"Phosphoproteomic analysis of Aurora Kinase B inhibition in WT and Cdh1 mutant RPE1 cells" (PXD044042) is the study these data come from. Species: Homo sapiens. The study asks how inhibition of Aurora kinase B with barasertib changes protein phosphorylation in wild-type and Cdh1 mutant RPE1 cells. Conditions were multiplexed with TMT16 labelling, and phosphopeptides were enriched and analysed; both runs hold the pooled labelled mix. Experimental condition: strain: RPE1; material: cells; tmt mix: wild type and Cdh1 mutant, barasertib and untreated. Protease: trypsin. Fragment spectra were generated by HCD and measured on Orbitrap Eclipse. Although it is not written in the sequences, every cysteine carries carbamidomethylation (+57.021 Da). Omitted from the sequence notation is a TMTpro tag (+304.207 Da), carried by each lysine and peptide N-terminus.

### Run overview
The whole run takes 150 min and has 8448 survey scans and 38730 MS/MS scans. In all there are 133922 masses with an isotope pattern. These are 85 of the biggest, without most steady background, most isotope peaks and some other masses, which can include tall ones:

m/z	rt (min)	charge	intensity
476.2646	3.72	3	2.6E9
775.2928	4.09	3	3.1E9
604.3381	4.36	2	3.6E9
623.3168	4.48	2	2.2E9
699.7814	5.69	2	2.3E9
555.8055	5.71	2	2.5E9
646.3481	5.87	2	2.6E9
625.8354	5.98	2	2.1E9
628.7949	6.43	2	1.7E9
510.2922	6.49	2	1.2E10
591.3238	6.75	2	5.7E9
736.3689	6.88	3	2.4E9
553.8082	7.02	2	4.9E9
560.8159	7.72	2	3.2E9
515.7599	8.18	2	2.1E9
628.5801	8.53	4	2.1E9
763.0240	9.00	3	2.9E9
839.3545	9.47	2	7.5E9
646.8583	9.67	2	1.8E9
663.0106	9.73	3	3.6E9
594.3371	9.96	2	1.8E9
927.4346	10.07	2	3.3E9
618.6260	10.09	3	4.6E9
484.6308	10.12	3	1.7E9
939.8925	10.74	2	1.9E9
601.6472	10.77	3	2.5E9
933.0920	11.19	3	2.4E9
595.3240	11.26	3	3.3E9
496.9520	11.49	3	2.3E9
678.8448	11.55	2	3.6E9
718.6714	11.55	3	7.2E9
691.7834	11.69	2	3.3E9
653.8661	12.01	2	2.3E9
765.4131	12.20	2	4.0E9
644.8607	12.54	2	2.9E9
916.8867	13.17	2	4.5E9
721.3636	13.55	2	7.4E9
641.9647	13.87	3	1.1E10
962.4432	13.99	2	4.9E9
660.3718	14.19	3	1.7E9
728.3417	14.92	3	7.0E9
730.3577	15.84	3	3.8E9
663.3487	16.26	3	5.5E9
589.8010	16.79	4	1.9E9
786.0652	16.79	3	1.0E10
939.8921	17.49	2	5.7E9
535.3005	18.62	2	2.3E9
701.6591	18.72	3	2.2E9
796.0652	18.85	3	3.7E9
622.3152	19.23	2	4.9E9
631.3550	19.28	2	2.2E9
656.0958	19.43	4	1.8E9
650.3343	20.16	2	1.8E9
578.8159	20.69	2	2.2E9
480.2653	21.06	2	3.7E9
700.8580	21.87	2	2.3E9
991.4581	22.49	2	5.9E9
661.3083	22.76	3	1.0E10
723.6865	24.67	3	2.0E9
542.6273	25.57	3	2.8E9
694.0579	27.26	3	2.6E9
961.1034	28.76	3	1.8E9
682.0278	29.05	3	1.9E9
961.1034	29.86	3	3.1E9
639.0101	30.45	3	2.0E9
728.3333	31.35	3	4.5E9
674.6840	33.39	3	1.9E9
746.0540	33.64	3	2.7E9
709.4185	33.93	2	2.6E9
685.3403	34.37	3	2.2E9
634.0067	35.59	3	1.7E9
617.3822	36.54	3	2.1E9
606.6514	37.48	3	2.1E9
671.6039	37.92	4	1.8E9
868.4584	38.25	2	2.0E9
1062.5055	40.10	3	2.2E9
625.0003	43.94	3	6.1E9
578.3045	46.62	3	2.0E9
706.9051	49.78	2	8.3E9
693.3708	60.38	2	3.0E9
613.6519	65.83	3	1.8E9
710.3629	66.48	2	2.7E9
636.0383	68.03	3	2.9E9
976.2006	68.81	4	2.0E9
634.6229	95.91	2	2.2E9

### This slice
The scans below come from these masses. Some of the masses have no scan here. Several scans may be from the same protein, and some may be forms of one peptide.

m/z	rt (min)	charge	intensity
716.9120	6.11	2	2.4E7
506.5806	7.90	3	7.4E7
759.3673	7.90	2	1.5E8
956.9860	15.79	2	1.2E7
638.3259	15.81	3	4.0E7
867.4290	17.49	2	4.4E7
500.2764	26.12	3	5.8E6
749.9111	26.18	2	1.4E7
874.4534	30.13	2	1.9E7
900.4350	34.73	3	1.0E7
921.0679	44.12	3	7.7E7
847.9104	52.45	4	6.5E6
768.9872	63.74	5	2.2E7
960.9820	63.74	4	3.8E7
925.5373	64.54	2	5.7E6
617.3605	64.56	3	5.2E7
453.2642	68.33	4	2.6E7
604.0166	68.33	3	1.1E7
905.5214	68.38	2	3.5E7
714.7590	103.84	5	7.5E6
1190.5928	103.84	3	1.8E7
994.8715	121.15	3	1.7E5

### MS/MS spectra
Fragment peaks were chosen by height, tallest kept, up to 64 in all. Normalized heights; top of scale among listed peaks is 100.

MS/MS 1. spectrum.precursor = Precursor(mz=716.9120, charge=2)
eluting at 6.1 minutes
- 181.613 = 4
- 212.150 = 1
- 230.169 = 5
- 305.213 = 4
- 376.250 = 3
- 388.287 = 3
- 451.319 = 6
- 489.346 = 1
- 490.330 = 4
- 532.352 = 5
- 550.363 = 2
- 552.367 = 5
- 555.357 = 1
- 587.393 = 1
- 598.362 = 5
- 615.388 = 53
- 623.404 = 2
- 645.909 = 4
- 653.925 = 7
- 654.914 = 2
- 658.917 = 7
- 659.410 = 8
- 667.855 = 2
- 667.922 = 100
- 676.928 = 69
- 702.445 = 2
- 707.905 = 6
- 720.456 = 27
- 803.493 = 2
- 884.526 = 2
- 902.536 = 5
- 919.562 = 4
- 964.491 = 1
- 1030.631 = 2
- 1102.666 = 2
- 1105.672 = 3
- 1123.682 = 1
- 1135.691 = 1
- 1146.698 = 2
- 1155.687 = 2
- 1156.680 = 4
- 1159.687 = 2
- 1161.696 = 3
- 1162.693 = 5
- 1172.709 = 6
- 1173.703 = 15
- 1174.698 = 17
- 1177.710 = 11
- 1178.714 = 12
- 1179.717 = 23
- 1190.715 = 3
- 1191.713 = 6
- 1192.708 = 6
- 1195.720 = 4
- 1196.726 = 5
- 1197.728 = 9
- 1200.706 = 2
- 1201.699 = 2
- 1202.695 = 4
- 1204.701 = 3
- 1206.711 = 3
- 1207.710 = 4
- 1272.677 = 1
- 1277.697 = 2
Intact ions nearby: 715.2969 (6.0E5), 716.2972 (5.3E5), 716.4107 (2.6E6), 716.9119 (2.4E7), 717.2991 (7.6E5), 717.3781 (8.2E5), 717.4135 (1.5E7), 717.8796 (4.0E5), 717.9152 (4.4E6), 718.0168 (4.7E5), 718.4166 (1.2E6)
Putative peptide: ART(ph)PATK - high, 99%
Matched peaks: 451.319: y1, 552.367: y2, 623.404: y3, 720.456: y4, 376.250: b1, 532.352: b2, 702.445: y4-18, 803.493: y5-98, 615.388: b3-98, 884.526: b6-98, 964.491: b6-18, 667.922: precursor-98(2+), 707.905: precursor-18(2+), 305.213: tag ion

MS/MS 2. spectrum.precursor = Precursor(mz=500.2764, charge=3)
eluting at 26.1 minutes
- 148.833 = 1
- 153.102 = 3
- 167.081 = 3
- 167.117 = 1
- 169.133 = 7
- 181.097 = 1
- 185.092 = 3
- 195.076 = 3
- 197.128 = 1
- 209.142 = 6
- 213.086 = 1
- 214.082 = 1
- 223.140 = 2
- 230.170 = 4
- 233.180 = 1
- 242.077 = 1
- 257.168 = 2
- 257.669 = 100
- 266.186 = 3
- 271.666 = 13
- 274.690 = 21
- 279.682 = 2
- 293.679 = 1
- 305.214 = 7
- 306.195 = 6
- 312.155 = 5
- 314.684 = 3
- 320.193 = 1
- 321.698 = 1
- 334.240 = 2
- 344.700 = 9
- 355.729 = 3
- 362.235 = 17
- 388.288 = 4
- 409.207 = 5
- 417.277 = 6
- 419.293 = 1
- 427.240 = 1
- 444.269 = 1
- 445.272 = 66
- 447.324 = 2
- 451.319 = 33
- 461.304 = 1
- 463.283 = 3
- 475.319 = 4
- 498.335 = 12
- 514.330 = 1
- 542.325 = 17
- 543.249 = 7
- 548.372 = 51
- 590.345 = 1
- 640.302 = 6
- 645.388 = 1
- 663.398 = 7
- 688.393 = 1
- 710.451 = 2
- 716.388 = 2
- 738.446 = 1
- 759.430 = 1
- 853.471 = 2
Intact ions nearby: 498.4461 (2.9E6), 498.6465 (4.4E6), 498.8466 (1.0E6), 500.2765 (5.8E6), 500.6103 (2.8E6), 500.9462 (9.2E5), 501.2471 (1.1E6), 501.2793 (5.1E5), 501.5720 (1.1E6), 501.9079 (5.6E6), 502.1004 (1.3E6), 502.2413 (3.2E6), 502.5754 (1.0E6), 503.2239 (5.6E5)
Putative peptide: GT(ph)PPVDPK - high, 99%
Matched peaks: 451.319: y1, 548.372: y2, 274.690: y2(2+), 663.398: y3, 362.235: b1, 543.249: b2, 640.302: b3, 645.388: y3-18, 445.272: b2-98, 542.325: b3-98, 738.446: b5-98, 853.471: b6-98, 334.240: a1, 169.133: internal PV-28, 185.092: internal DP-28, 197.128: internal PV, 213.086: internal DP, 312.155: internal PVD, 409.207: internal PPVD, 305.214: tag ion

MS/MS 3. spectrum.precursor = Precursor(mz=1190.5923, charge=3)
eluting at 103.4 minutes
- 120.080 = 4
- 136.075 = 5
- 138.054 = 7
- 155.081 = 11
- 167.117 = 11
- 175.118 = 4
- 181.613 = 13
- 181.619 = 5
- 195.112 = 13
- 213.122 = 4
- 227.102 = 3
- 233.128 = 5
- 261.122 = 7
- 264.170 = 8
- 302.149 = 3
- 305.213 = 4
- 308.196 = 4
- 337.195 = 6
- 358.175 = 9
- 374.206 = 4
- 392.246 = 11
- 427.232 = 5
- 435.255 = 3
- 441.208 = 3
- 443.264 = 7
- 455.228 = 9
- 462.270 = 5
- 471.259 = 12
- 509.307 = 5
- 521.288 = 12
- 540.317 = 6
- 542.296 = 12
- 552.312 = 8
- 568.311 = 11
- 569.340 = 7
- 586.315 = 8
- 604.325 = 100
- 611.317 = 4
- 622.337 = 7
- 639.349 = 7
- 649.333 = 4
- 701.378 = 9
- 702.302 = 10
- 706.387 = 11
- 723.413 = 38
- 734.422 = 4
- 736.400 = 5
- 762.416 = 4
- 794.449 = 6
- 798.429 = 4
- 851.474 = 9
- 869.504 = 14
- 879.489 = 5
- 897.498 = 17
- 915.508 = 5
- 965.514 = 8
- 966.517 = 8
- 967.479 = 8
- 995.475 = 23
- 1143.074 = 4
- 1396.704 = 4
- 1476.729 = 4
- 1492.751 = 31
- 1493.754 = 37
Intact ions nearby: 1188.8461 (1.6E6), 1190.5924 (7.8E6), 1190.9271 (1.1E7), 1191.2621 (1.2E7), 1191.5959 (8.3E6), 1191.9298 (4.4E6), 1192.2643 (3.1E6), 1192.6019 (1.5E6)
Putative peptide: SET(ph)PPVPPPPPYLASYPGFPENGAPGPPISR - fairly high, 90%
Matched peaks: 175.118: y1, 569.340: y5, 723.413: y7, 794.449: y8, 851.474: y9, 965.514: y10, 1492.751: y15, 392.246: b1, 521.288: b2, 702.302: b3, 995.475: b6, 552.312: y5-17, 706.387: y7-17, 604.325: b3-98, 701.378: b4-98, 798.429: b5-98, 897.498: b6-98, 967.479: a6, 155.081: internal PG, 167.117: internal PP-28, 195.112: internal PP, 227.102: internal PE, 233.128: internal PY-28, 261.122: internal PY, 302.149: internal PGF, 308.196: internal PPI, 358.175: internal PPY, 374.206: internal PYL, 455.228: internal PPPY, 462.270: internal PGPPI, 471.259: internal PPYL, 542.296: internal PPYLA, 568.311: internal PPPYL, 639.349: internal PPPYLA, 649.333: internal PPPPPY, 120.080: imm F, 136.075: imm Y, 305.213: tag ion, 966.517: y10+i, 1493.754: y15+i

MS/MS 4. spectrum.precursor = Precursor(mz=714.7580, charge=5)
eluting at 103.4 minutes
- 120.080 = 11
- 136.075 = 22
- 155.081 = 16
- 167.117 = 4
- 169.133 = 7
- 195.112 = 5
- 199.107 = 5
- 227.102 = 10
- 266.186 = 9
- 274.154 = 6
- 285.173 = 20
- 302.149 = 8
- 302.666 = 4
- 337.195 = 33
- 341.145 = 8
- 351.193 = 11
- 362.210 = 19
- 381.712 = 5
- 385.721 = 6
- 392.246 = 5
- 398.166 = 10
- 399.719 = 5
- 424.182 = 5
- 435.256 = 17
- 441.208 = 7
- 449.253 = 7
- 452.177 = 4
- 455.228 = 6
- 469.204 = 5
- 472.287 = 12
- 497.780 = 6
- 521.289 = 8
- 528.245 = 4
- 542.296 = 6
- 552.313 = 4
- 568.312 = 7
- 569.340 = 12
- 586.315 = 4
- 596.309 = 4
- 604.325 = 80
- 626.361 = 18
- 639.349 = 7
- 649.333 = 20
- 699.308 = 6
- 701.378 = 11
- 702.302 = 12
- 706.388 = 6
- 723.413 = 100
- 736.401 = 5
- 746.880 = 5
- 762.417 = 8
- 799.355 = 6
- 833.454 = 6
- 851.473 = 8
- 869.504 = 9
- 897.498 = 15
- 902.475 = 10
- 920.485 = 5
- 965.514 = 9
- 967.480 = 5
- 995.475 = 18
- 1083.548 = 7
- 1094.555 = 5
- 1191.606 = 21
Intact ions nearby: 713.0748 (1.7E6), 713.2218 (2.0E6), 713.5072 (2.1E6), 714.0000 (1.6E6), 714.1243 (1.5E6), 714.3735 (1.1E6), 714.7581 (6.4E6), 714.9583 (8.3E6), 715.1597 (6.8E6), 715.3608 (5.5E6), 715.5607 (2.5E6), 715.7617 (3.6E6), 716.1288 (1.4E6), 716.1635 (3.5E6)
The same neutral mass as scan 3, at another charge and at about the same time. Recurring here: scan 3's b1, b2, b3, b6, y5, y7, y9 and y10.
Putative peptide: SET(ph)PPVPPPPPYLASYPGFPENGAPGPPISR - fairly high, 90%
Matched peaks: 472.287: y4, 569.340: y5, 285.173: y5(2+), 626.361: y6, 723.413: y7, 362.210: y7(2+), 851.473: y9, 965.514: y10, 1094.555: y11, 1191.606: y12, 596.309: y12(2+), 746.880: y15(2+), 392.246: b1, 521.289: b2, 702.302: b3, 799.355: b4, 995.475: b6, 552.313: y5-17, 706.388: y7-17, 833.454: y9-18, 604.325: b3-98, 701.378: b4-98, 897.498: b6-98, 967.480: a6, 155.081: internal PG, 167.117: internal PP-28, 195.112: internal PP, 199.107: internal PE-28, 227.102: internal PE, 302.149: internal PGF, 341.145: internal PEN, 398.166: internal PENG, 455.228: internal PPPY, 469.204: internal PENGA, 528.245: internal PGFPE, 542.296: internal PPYLA, 568.312: internal PPPYL, 639.349: internal PPPYLA, 649.333: internal PPPPPY, 120.080: imm F, 136.075: imm Y

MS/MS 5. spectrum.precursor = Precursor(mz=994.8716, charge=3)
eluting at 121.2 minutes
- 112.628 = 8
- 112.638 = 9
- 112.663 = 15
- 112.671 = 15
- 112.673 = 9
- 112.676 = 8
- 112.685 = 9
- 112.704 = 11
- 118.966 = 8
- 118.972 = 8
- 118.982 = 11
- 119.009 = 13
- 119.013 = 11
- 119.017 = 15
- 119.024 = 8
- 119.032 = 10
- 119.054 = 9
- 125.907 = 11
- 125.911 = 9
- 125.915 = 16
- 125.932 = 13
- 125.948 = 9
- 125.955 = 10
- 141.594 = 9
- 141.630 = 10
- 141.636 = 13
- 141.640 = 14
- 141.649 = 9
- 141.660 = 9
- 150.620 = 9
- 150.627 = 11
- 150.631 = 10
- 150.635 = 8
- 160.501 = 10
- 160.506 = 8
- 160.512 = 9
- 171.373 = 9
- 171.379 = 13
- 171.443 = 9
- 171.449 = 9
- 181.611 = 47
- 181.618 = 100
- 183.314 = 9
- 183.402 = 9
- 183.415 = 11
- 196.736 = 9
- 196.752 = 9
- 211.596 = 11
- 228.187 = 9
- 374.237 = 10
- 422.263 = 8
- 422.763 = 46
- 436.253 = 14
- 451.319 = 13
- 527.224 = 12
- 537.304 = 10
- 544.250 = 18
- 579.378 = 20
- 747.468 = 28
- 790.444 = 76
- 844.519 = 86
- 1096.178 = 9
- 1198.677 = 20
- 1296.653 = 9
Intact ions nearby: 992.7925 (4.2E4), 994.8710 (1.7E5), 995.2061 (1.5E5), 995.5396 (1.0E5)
Putative peptide: MTLGT(ph)PPTLPNFNALSVPPAGAK - fairly high, 85%; or another sequence or form - very low, 15%
Matched peaks: 451.319: y1, 579.378: y3, 747.468: y5, 374.237: y5(2+), 844.519: y6, 422.763: y6(2+), 436.253: b1, 537.304: b2, 1296.653: b9, 790.444: b5-98, 1198.677: b9-98, 544.250: internal PNFNA

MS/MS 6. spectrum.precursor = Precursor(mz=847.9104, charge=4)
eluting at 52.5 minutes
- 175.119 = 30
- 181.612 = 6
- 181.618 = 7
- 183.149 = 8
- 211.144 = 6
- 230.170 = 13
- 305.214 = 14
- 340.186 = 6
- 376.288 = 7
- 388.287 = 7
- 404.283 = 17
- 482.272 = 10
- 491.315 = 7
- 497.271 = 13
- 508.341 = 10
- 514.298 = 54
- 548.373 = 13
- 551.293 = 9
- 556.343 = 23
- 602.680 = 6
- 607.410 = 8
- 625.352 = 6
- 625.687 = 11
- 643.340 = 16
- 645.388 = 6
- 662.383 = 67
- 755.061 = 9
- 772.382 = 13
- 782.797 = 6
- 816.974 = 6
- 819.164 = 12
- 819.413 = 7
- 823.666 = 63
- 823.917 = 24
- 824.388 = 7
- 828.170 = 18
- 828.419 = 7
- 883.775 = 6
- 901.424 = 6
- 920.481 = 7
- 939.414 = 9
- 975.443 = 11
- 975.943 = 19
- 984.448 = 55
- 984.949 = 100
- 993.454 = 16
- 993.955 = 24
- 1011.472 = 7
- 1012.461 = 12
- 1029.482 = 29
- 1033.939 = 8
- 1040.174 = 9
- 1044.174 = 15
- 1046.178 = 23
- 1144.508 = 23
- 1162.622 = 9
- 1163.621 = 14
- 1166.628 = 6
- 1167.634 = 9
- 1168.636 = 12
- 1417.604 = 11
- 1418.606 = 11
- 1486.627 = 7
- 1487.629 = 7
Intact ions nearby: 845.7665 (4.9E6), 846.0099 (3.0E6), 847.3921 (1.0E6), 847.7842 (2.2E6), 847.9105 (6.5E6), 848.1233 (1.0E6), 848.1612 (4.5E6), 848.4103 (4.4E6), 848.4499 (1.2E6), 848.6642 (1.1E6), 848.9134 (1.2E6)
Putative peptide: VSMGKPDPLRDS(ph)GTDDQEEEPLER - fairly high, 90%; or VSMGKPDPLRDSGT(ph)DDQEEEPLER - very low, 5%
Matched peaks under the best match: 175.119: y1, 514.298: y4, 643.340: y5, 772.382: y6, 901.424: y7, 1029.482: y8, 1144.508: y9, 1417.604: y12, 404.283: b1, 491.315: b2, 556.343: b5(2+), 662.383: b7(2+), 497.271: y4-17, 1011.472: y8-18, 1012.461: y8-17, 1486.627: y13-98, 984.448: y17-98(2+), 376.288: a1, 340.186: internal EPL, 482.272: internal DPLR, 645.388: internal KPD, 305.214: tag ion, 984.949: y17-98(2+)+i, 1418.606: y12+i, 1487.629: y13-98+i

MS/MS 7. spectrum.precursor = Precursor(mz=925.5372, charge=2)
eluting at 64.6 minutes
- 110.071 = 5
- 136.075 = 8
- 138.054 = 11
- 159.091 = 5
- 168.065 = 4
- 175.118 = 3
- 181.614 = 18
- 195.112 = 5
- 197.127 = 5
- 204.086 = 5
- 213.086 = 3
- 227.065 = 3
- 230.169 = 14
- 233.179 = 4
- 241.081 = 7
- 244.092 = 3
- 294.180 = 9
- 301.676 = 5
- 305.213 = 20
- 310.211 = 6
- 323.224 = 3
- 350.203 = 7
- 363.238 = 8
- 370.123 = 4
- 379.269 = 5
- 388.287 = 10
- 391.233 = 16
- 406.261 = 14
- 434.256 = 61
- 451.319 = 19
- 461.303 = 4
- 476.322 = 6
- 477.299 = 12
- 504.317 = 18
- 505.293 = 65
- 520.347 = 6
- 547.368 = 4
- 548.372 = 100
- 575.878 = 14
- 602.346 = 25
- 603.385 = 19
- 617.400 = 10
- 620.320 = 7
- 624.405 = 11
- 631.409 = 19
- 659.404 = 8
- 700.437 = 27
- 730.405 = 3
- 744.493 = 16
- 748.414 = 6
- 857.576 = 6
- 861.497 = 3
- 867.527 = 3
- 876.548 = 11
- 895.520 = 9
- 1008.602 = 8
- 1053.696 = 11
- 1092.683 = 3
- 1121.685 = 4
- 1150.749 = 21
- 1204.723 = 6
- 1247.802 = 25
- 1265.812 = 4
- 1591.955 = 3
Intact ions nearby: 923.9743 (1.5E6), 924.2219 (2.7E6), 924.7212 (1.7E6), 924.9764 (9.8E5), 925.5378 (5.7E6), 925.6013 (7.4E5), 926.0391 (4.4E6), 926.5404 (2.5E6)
Putative peptide: EAPPPVLLT(ph)PK - high, 99%
Matched peaks: 451.319: y1, 548.372: y2, 434.256: b1, 505.293: b2, 602.346: b3, 895.520: b6, 1008.602: b7, 1121.685: b8, 631.409: y3-98, 744.493: y4-98, 857.576: y5-98, 1053.696: y7-98, 1150.749: y8-98, 575.878: y8-98(2+), 1247.802: y9-98, 624.405: y9-98(2+), 1204.723: b9-98, 406.261: a1, 477.299: a2, 867.527: a6, 876.548: precursor-98(2+), 195.112: internal PP, 197.127: internal PV, 294.180: internal PPV, 310.211: internal PVL, 391.233: internal PPPV, 504.317: internal PPPVL, 520.347: internal PPVLL, 617.400: internal PPPVLL, 305.213: tag ion

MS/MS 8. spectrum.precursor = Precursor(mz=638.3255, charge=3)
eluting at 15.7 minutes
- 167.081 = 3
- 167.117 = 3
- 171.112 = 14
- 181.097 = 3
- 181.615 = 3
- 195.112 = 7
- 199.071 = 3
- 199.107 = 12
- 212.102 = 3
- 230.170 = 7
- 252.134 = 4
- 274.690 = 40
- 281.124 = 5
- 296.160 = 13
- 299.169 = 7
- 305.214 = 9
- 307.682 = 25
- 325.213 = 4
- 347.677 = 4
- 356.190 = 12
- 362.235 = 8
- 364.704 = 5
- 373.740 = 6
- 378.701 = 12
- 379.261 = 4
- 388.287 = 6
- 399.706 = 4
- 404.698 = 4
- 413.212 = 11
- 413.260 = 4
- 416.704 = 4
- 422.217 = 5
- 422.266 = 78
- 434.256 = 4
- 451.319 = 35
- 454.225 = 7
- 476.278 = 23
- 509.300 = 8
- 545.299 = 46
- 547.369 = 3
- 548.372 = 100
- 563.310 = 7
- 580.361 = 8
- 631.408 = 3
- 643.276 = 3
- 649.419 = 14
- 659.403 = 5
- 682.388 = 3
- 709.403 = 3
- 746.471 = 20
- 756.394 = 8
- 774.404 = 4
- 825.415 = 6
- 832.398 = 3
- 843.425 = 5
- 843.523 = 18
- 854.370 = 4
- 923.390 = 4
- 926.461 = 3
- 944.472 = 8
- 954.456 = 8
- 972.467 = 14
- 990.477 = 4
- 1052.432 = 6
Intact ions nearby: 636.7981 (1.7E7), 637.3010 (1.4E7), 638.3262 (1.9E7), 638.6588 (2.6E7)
Putative peptide: GNS(ph)PNSEPPTPK - high, 99%
Matched peaks: 451.319: y1, 548.372: y2, 274.690: y2(2+), 649.419: y3, 325.213: y3(2+), 746.471: y4, 373.740: y4(2+), 843.523: y5, 422.266: y5(2+), 362.235: b1, 476.278: b2, 643.276: b3, 854.370: b5, 631.408: y3-18, 413.260: y5-18(2+), 545.299: b3-98, 756.394: b5-98, 843.425: b6-98, 923.390: b6-18, 972.467: b7-98, 1052.432: b7-18, 167.117: internal PP-28, 171.112: internal PT-28, 181.097: internal PT-18, 195.112: internal PP, 199.107: internal PT, 212.102: internal PN, 296.160: internal PPT, 305.214: tag ion

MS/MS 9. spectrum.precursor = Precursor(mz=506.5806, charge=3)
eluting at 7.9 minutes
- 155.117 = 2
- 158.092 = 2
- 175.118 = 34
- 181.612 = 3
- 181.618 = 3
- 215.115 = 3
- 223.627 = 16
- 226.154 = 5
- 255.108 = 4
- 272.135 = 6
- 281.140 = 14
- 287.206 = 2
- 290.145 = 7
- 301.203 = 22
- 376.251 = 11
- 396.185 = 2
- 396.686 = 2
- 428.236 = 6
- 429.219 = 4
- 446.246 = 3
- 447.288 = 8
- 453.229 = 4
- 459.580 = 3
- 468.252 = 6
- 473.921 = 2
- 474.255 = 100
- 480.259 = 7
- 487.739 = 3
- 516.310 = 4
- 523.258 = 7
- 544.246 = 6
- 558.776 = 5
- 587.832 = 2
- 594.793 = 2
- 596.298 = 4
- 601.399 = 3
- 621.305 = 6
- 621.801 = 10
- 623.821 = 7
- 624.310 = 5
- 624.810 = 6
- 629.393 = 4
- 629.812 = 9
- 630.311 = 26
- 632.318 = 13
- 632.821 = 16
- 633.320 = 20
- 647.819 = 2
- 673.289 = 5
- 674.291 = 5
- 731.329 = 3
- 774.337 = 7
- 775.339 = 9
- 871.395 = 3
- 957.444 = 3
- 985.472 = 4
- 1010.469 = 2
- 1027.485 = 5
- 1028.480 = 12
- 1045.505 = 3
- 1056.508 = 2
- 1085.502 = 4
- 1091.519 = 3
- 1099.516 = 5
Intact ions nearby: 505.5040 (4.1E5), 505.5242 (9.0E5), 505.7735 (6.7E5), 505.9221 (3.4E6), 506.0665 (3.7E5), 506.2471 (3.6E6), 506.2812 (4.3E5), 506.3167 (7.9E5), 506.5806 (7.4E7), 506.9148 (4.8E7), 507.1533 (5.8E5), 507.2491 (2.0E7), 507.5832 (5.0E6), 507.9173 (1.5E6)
Putative peptide: AAS(ph)LTEDRDR - high, 99%
Matched peaks: 175.118: y1, 290.145: y2, 446.246: y3, 223.627: y3(2+), 281.140: y4(2+), 396.185: y6(2+), 376.251: b1, 447.288: b2, 158.092: y1-17, 272.135: y2-18, 428.236: y3-18, 429.219: y3-17, 215.115: y3-17(2+), 544.246: y4-17, 673.289: y5-17, 774.337: y6-17, 516.310: b3-98, 629.393: b4-98, 473.921: precursor-98(3+), 396.686: y6(2+)+i

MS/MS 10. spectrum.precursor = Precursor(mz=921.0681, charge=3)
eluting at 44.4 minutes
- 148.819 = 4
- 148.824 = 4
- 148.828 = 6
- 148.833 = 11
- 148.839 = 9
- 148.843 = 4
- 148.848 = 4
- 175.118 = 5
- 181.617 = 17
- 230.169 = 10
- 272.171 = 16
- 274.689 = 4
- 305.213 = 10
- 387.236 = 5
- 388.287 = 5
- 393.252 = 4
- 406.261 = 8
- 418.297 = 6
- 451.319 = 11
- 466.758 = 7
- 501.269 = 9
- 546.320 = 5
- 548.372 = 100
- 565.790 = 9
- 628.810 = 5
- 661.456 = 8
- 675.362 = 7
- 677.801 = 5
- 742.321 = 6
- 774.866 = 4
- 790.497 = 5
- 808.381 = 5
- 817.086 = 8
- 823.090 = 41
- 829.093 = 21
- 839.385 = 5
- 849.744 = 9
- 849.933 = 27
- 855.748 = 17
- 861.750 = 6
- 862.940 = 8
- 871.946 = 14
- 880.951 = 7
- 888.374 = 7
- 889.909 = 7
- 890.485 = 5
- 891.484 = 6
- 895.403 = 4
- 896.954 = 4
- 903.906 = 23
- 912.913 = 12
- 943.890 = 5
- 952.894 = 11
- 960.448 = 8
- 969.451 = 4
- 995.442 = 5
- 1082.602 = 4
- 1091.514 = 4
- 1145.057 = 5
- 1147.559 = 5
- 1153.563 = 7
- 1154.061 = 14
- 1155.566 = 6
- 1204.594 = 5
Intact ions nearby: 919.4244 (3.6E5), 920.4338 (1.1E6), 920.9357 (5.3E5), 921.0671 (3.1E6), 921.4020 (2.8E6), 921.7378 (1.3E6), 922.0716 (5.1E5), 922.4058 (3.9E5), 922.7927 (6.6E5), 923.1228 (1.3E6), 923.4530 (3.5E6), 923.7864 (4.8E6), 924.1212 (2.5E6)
Putative peptide: TAS(ph)ETRS(ph)EGS(ph)EYEEIPK - medium, 70%; or TASET(ph)RS(ph)EGS(ph)EYEEIPK - very low, 10%; or another sequence or form - very low, 20%
Matched peaks under the best match: 451.319: y1, 548.372: y2, 274.689: y2(2+), 661.456: y3, 790.497: y4, 1082.602: y6, 406.261: b1, 387.236: y4-17(2+), 546.320: b3-98, 675.362: b4-98, 466.758: b6-98(2+), 305.213: tag ion

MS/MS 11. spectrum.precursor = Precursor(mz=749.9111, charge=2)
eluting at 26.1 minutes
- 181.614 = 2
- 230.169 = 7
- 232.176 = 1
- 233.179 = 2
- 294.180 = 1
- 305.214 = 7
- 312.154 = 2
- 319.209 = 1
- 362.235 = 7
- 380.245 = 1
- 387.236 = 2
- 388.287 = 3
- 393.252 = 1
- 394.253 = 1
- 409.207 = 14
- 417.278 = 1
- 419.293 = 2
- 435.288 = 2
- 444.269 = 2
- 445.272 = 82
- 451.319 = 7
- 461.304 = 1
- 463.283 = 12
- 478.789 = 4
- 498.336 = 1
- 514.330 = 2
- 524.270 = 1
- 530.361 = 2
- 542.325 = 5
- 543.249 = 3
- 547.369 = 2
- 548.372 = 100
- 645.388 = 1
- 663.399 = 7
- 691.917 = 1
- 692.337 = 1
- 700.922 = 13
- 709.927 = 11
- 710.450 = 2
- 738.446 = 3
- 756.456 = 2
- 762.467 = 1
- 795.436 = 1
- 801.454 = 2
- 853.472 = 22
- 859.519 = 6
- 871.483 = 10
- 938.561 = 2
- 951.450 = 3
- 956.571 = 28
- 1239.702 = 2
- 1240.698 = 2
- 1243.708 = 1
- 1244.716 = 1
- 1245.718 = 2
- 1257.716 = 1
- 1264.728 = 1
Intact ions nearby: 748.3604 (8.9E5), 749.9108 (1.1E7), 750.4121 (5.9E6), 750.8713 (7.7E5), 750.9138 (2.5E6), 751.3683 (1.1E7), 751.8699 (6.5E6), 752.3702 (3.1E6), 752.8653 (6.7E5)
The same neutral mass as scan 2, in a different charge state and at about the same time. Recurring here: scan 2's b1, b2, y1, y2 and y3.
Putative peptide: GT(ph)PPVDPK - high, 99%
Matched peaks: 451.319: y1, 548.372: y2, 663.399: y3, 762.467: y4, 859.519: y5, 956.571: y6, 478.789: y6(2+), 362.235: b1, 543.249: b2, 951.450: b6, 530.361: y2-18, 645.388: y3-18, 938.561: y6-18, 445.272: b2-98, 542.325: b3-98, 738.446: b5-98, 853.472: b6-98, 700.922: precursor-98(2+), 294.180: internal PPV, 312.154: internal PVD, 409.207: internal PPVD, 305.214: tag ion

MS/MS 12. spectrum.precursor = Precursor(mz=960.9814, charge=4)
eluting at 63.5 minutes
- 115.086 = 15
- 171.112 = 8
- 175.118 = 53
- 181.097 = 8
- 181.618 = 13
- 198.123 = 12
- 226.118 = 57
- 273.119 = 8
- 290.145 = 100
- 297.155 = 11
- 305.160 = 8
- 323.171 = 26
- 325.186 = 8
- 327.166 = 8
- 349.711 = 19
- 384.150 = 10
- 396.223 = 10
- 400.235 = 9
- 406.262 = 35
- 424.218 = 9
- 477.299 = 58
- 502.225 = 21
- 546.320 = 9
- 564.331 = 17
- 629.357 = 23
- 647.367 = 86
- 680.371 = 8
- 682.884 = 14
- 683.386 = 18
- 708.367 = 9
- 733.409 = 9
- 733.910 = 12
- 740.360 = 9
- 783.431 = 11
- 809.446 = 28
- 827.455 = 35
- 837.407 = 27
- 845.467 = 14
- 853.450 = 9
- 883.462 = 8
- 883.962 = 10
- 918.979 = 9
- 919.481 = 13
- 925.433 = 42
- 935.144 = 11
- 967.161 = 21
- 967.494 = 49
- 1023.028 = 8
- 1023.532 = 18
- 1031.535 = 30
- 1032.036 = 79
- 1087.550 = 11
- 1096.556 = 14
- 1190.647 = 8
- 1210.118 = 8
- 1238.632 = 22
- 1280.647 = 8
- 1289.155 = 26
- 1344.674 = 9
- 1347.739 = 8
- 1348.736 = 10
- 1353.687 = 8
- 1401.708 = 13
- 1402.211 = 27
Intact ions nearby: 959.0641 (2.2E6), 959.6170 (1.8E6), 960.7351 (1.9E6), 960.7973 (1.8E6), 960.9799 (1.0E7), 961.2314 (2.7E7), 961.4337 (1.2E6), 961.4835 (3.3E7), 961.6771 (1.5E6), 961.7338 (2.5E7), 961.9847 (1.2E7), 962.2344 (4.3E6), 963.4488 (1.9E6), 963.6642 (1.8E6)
Putative peptide: TAST(ph)PTPPQTGGGLEPQANGETPQVAVIVRPDDR - fairly high, 85%; or another sequence or form - very low, 15%
Matched peaks: 175.118: y1, 290.145: y2, 502.225: y4, 682.884: y12(2+), 733.409: y13(2+), 883.462: y16(2+), 918.979: y17(2+), 1031.535: y19(2+), 406.262: b1, 477.299: b2, 564.331: b3, 273.119: y2-17, 740.360: y6-17, 853.450: y7-17, 1347.739: y12-17, 1023.028: y19-17(2+), 1087.550: y20-17(2+), 546.320: b3-18, 647.367: b4-98, 845.467: b6-98, 925.433: b6-18, 171.112: internal GL, 198.123: internal PQ-28, 226.118: internal PQ, 297.155: internal PQA, 323.171: internal PPQ, 325.186: internal PQV, 327.166: internal PQT, 396.223: internal PQVA, 424.218: internal TPPQ, 683.386: y12(2+)+i, 733.910: y13(2+)+i, 883.962: y16(2+)+i, 919.481: y17(2+)+i, 1023.532: y19-17(2+)+i, 1348.736: y12-17+i

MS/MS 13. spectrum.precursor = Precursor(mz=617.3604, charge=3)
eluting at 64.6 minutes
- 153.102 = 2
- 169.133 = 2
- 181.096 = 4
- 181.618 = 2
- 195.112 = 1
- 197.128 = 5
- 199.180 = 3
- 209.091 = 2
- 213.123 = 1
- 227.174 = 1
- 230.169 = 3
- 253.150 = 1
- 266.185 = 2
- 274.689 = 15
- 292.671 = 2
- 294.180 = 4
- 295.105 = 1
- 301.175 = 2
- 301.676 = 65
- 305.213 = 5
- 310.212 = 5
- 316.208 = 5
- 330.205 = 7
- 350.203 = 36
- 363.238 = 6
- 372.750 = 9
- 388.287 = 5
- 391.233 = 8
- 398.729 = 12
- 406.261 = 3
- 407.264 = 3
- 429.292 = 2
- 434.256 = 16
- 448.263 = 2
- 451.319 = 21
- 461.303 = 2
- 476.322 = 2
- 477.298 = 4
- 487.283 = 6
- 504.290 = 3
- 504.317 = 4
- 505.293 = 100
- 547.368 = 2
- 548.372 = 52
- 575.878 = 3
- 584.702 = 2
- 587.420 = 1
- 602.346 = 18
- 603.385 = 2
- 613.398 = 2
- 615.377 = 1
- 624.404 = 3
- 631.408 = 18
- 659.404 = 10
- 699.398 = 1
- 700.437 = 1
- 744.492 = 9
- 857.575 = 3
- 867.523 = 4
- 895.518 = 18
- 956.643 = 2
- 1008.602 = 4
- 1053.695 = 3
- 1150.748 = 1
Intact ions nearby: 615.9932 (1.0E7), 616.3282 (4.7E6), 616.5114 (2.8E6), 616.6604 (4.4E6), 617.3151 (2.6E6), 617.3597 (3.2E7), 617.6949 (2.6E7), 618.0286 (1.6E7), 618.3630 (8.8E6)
The same neutral mass as scan 7, at another charge and at about the same time. The peaks in common include that scan's b1, b2, b3, b6, b7, y1 and y2.
Putative peptide: EAPPPVLLT(ph)PK - high, 99%
Matched peaks: 451.319: y1, 548.372: y2, 274.689: y2(2+), 434.256: b1, 505.293: b2, 602.346: b3, 699.398: b4, 895.518: b6, 1008.602: b7, 631.408: y3-98, 316.208: y3-98(2+), 744.492: y4-98, 372.750: y4-98(2+), 857.575: y5-98, 429.292: y5-98(2+), 956.643: y6-98, 1053.695: y7-98, 1150.748: y8-98, 575.878: y8-98(2+), 624.404: y9-98(2+), 487.283: b2-18, 406.261: a1, 477.298: a2, 867.523: a6, 584.702: precursor-98(3+), 169.133: internal PV-28, 195.112: internal PP, 197.128: internal PV, 199.180: internal LL-28, 227.174: internal LL, 294.180: internal PPV, 295.105: internal LT(ph), 310.212: internal PVL, 391.233: internal PPPV, 407.264: internal PPVL, 504.317: internal PPPVL, 305.213: tag ion

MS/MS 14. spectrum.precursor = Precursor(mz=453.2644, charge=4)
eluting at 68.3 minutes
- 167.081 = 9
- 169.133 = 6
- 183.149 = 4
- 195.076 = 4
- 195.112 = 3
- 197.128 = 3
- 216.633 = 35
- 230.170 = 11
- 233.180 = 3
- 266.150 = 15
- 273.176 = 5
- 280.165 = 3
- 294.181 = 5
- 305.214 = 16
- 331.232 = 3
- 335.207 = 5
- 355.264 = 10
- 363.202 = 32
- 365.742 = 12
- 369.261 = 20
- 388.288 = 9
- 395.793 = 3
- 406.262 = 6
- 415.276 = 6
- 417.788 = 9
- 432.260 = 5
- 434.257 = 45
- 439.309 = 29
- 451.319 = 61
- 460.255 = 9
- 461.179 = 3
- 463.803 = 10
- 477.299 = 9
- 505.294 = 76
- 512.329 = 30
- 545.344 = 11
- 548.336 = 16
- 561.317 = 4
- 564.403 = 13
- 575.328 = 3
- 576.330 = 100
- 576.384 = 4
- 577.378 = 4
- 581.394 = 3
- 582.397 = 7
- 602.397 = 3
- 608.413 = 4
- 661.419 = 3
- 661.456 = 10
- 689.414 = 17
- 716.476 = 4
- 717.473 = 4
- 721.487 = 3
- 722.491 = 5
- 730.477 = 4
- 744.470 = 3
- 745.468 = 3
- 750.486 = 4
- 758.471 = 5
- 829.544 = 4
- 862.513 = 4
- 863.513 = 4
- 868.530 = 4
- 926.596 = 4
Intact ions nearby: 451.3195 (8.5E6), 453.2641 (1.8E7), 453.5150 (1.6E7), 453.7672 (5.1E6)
Putative peptide: EAALPPVS(ph)PLK - high, 99%
Matched peaks: 451.319: y1, 564.403: y2, 661.456: y3, 331.232: y3(2+), 561.317: y7(2+), 434.257: b1, 505.294: b2, 576.330: b3, 689.414: b4, 730.477: y4-98, 365.742: y4-98(2+), 829.544: y5-98, 415.276: y5-98(2+), 926.596: y6-98, 463.803: y6-98(2+), 512.329: y7-98(2+), 406.262: a1, 477.299: a2, 548.336: a3, 661.419: a4, 169.133: internal PV-28, 195.112: internal PP, 197.128: internal PV, 294.181: internal PPV, 461.179: internal PPVS(ph), 305.214: tag ion

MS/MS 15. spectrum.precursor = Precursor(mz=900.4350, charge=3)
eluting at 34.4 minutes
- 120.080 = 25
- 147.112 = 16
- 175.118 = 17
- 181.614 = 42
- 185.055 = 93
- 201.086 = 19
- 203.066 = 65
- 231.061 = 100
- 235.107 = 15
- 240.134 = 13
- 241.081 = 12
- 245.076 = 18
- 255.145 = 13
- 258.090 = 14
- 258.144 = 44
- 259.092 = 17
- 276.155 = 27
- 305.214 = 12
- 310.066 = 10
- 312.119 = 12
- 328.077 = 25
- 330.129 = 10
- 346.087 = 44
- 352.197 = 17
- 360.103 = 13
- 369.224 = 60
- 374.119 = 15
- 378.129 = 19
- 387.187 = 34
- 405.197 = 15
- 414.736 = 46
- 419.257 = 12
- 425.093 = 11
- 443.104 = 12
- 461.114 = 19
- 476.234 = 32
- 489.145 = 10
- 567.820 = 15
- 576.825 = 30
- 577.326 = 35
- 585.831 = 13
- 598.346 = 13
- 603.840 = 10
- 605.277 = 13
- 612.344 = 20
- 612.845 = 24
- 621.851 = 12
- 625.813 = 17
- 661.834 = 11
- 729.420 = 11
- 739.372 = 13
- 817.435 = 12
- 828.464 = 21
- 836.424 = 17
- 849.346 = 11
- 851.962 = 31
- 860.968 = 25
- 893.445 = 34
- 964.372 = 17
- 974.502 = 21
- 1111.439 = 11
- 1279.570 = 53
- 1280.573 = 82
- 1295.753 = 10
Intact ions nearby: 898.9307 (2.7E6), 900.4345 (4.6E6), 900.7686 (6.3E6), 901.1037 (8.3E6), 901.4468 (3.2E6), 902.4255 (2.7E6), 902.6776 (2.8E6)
Putative peptide: RPGGSS(ph)PLNAVPCEGPPGSEPPR - medium, 80%; or RPGGS(ph)SPLNAVPCEGPPGSEPPR - very low, 10%
Matched peaks under the best match: 175.118: y1, 369.224: y3, 739.372: y7, 836.424: y8, 893.445: y9, 1279.570: y12, 625.813: b9(2+), 255.145: y2-17, 352.197: y3-17, 828.464: b6-98, 414.736: b6-98(2+), 576.825: b9-98(2+), 612.344: b10-98(2+), 305.214: tag ion, 577.326: b9-98(2+)+i, 612.845: b10-98(2+)+i, 1280.573: y12+i

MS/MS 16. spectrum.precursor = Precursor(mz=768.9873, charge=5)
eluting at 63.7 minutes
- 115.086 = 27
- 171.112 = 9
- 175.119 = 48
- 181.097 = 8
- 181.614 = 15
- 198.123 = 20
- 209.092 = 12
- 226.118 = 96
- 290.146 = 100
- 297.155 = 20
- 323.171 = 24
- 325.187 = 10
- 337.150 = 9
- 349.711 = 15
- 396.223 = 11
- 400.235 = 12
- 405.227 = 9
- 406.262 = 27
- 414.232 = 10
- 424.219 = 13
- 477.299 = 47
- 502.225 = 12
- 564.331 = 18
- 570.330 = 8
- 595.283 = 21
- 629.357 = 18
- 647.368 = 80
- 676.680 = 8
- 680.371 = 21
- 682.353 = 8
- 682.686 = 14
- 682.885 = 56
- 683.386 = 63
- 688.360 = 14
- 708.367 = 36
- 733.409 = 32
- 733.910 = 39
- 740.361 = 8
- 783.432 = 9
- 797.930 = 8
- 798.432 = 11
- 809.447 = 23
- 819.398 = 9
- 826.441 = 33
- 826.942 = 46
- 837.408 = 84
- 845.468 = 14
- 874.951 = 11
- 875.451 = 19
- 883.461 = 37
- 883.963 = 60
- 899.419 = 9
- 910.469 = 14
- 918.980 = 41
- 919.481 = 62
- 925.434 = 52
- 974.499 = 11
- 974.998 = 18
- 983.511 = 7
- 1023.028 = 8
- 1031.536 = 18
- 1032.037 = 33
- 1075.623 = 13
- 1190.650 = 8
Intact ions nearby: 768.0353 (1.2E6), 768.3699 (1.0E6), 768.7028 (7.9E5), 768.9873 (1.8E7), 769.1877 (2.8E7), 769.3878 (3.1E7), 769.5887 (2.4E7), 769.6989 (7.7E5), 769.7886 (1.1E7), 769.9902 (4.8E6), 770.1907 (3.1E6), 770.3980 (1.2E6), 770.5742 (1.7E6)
Same neutral mass as scan 12, at another charge and at about the same time. Recurring here: scan 12's y1, y2, y4, y12(2+), y13(2+), y16(2+), y17(2+) and y19(2+).
Putative peptide: TAST(ph)PTPPQTGGGLEPQANGETPQVAVIVRPDDR - fairly high, 85%; or another sequence or form - very low, 15%
Matched peaks: 175.119: y1, 290.146: y2, 502.225: y4, 570.330: y10(2+), 682.885: y12(2+), 733.409: y13(2+), 797.930: y14(2+), 826.441: y15(2+), 883.461: y16(2+), 918.980: y17(2+), 1031.536: y19(2+), 406.262: b1, 477.299: b2, 564.331: b3, 740.361: y6-17, 874.951: y16-17(2+), 910.469: y17-17(2+), 974.499: y18-17(2+), 1023.028: y19-17(2+), 647.368: b4-98, 845.468: b6-98, 925.434: b6-18, 171.112: internal GL, 198.123: internal PQ-28, 226.118: internal PQ, 297.155: internal PQA, 323.171: internal PPQ, 325.187: internal PQV, 396.223: internal PQVA, 424.219: internal TPPQ, 683.386: y12(2+)+i, 733.910: y13(2+)+i, 798.432: y14(2+)+i, 826.942: y15(2+)+i, 875.451: y16-17(2+)+i, 883.963: y16(2+)+i, 919.481: y17(2+)+i, 974.998: y18-17(2+)+i, 1032.037: y19(2+)+i

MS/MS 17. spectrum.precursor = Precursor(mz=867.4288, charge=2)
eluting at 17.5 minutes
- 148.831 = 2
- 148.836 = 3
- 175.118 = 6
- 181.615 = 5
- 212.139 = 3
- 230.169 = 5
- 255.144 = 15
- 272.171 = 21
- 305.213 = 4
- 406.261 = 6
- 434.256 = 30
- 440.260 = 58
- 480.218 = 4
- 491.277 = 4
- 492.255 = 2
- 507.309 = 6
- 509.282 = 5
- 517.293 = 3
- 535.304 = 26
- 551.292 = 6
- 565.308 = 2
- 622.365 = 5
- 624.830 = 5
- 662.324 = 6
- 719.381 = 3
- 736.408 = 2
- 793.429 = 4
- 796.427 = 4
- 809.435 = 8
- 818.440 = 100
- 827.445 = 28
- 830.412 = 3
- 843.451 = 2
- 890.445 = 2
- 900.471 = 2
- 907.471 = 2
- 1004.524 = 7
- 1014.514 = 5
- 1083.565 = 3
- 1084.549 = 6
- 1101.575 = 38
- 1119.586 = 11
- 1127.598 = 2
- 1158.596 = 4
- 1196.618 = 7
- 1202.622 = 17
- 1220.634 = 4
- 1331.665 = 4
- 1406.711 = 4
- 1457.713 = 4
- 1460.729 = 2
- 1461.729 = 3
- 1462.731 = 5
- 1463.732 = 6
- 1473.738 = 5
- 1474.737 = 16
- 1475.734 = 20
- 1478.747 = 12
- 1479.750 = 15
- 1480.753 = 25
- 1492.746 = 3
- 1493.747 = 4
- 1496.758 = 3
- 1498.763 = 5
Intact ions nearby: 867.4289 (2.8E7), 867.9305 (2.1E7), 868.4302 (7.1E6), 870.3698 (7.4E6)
Putative peptide: ETPPNGNLS(ph)PAPR - high, 99%
Matched peaks: 175.118: y1, 272.171: y2, 440.260: y4, 434.256: b1, 535.304: b2, 843.451: b5, 900.471: b6, 1014.514: b7, 1127.598: b8, 255.144: y2-17, 509.282: y5-98, 622.365: y6-98, 736.408: y7-98, 793.429: y8-98, 907.471: y9-98, 1004.524: y10-98, 1101.575: y11-98, 551.292: y11-98(2+), 1202.622: y12-98, 517.293: b2-18, 1196.618: b9-98, 406.261: a1, 507.309: a2, 818.440: precursor-98(2+), 480.218: internal PPNGN, 305.213: tag ion

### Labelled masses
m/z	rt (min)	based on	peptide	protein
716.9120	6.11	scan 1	ART(ph)PATK	EIF4G1
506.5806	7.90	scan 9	AAS(ph)LTEDRDR	EIF4G1
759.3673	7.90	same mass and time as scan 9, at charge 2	AAS(ph)LTEDRDR	EIF4G1
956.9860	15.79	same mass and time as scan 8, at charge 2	GNS(ph)PNSEPPTPK	PRRC2A
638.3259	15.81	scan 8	GNS(ph)PNSEPPTPK	PRRC2A
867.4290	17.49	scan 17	ETPPNGNLS(ph)PAPR	PRRC2A
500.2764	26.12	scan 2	GT(ph)PPVDPK	PRRC2A
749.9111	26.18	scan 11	GT(ph)PPVDPK	PRRC2A
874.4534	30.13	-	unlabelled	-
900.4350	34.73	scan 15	RPGGSS(ph)PLNAVPCEGPPGSEPPR (site uncertain)	PRRC2A
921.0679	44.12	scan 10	TAS(ph)ETRS(ph)EGS(ph)EYEEIPK (uncertain)	PRRC2A, if the peptide is right
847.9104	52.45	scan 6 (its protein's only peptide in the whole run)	VSMGKPDPLRDS(ph)GTDDQEEEPLER (site uncertain)	RNASEH2C (rests on one peptide)
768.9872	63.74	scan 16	TAST(ph)PTPPQTGGGLEPQANGETPQVAVIVRPDDR	EIF4G1
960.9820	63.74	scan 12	TAST(ph)PTPPQTGGGLEPQANGETPQVAVIVRPDDR	EIF4G1
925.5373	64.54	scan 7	EAPPPVLLT(ph)PK	PRRC2A
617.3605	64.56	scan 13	EAPPPVLLT(ph)PK	PRRC2A
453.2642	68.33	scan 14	EAALPPVS(ph)PLK	EIF4G1
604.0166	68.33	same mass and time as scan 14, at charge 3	EAALPPVS(ph)PLK	EIF4G1
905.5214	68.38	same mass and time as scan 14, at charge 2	EAALPPVS(ph)PLK	EIF4G1
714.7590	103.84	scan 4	SET(ph)PPVPPPPPYLASYPGFPENGAPGPPISR	PRRC2A
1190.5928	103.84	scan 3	SET(ph)PPVPPPPPYLASYPGFPENGAPGPPISR	PRRC2A
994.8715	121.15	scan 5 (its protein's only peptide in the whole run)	MTLGT(ph)PPTLPNFNALSVPPAGAK	SCYL2 (rests on one peptide)

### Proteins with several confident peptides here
- Scans 1, 9, 12, 14 and 16: 4 peptides of Eukaryotic translation initiation factor 4 gamma 1 (EIF4G1, Q04637). These scans cover residues 202-235, 1177-1183, 1207-1216 and 1224-1234 of its 1599 residues.
- Scans 2, 3, 4, 7, 8, 11, 13, 15 and 17: 6 peptides of Protein PRRC2A (PRRC2A, P48634). These scans cover residues 378-389, 781-788, 823-853, 996-1008, 1339-1349 and 1686-1708 of its 2157 residues. Scan 10 may belong here too.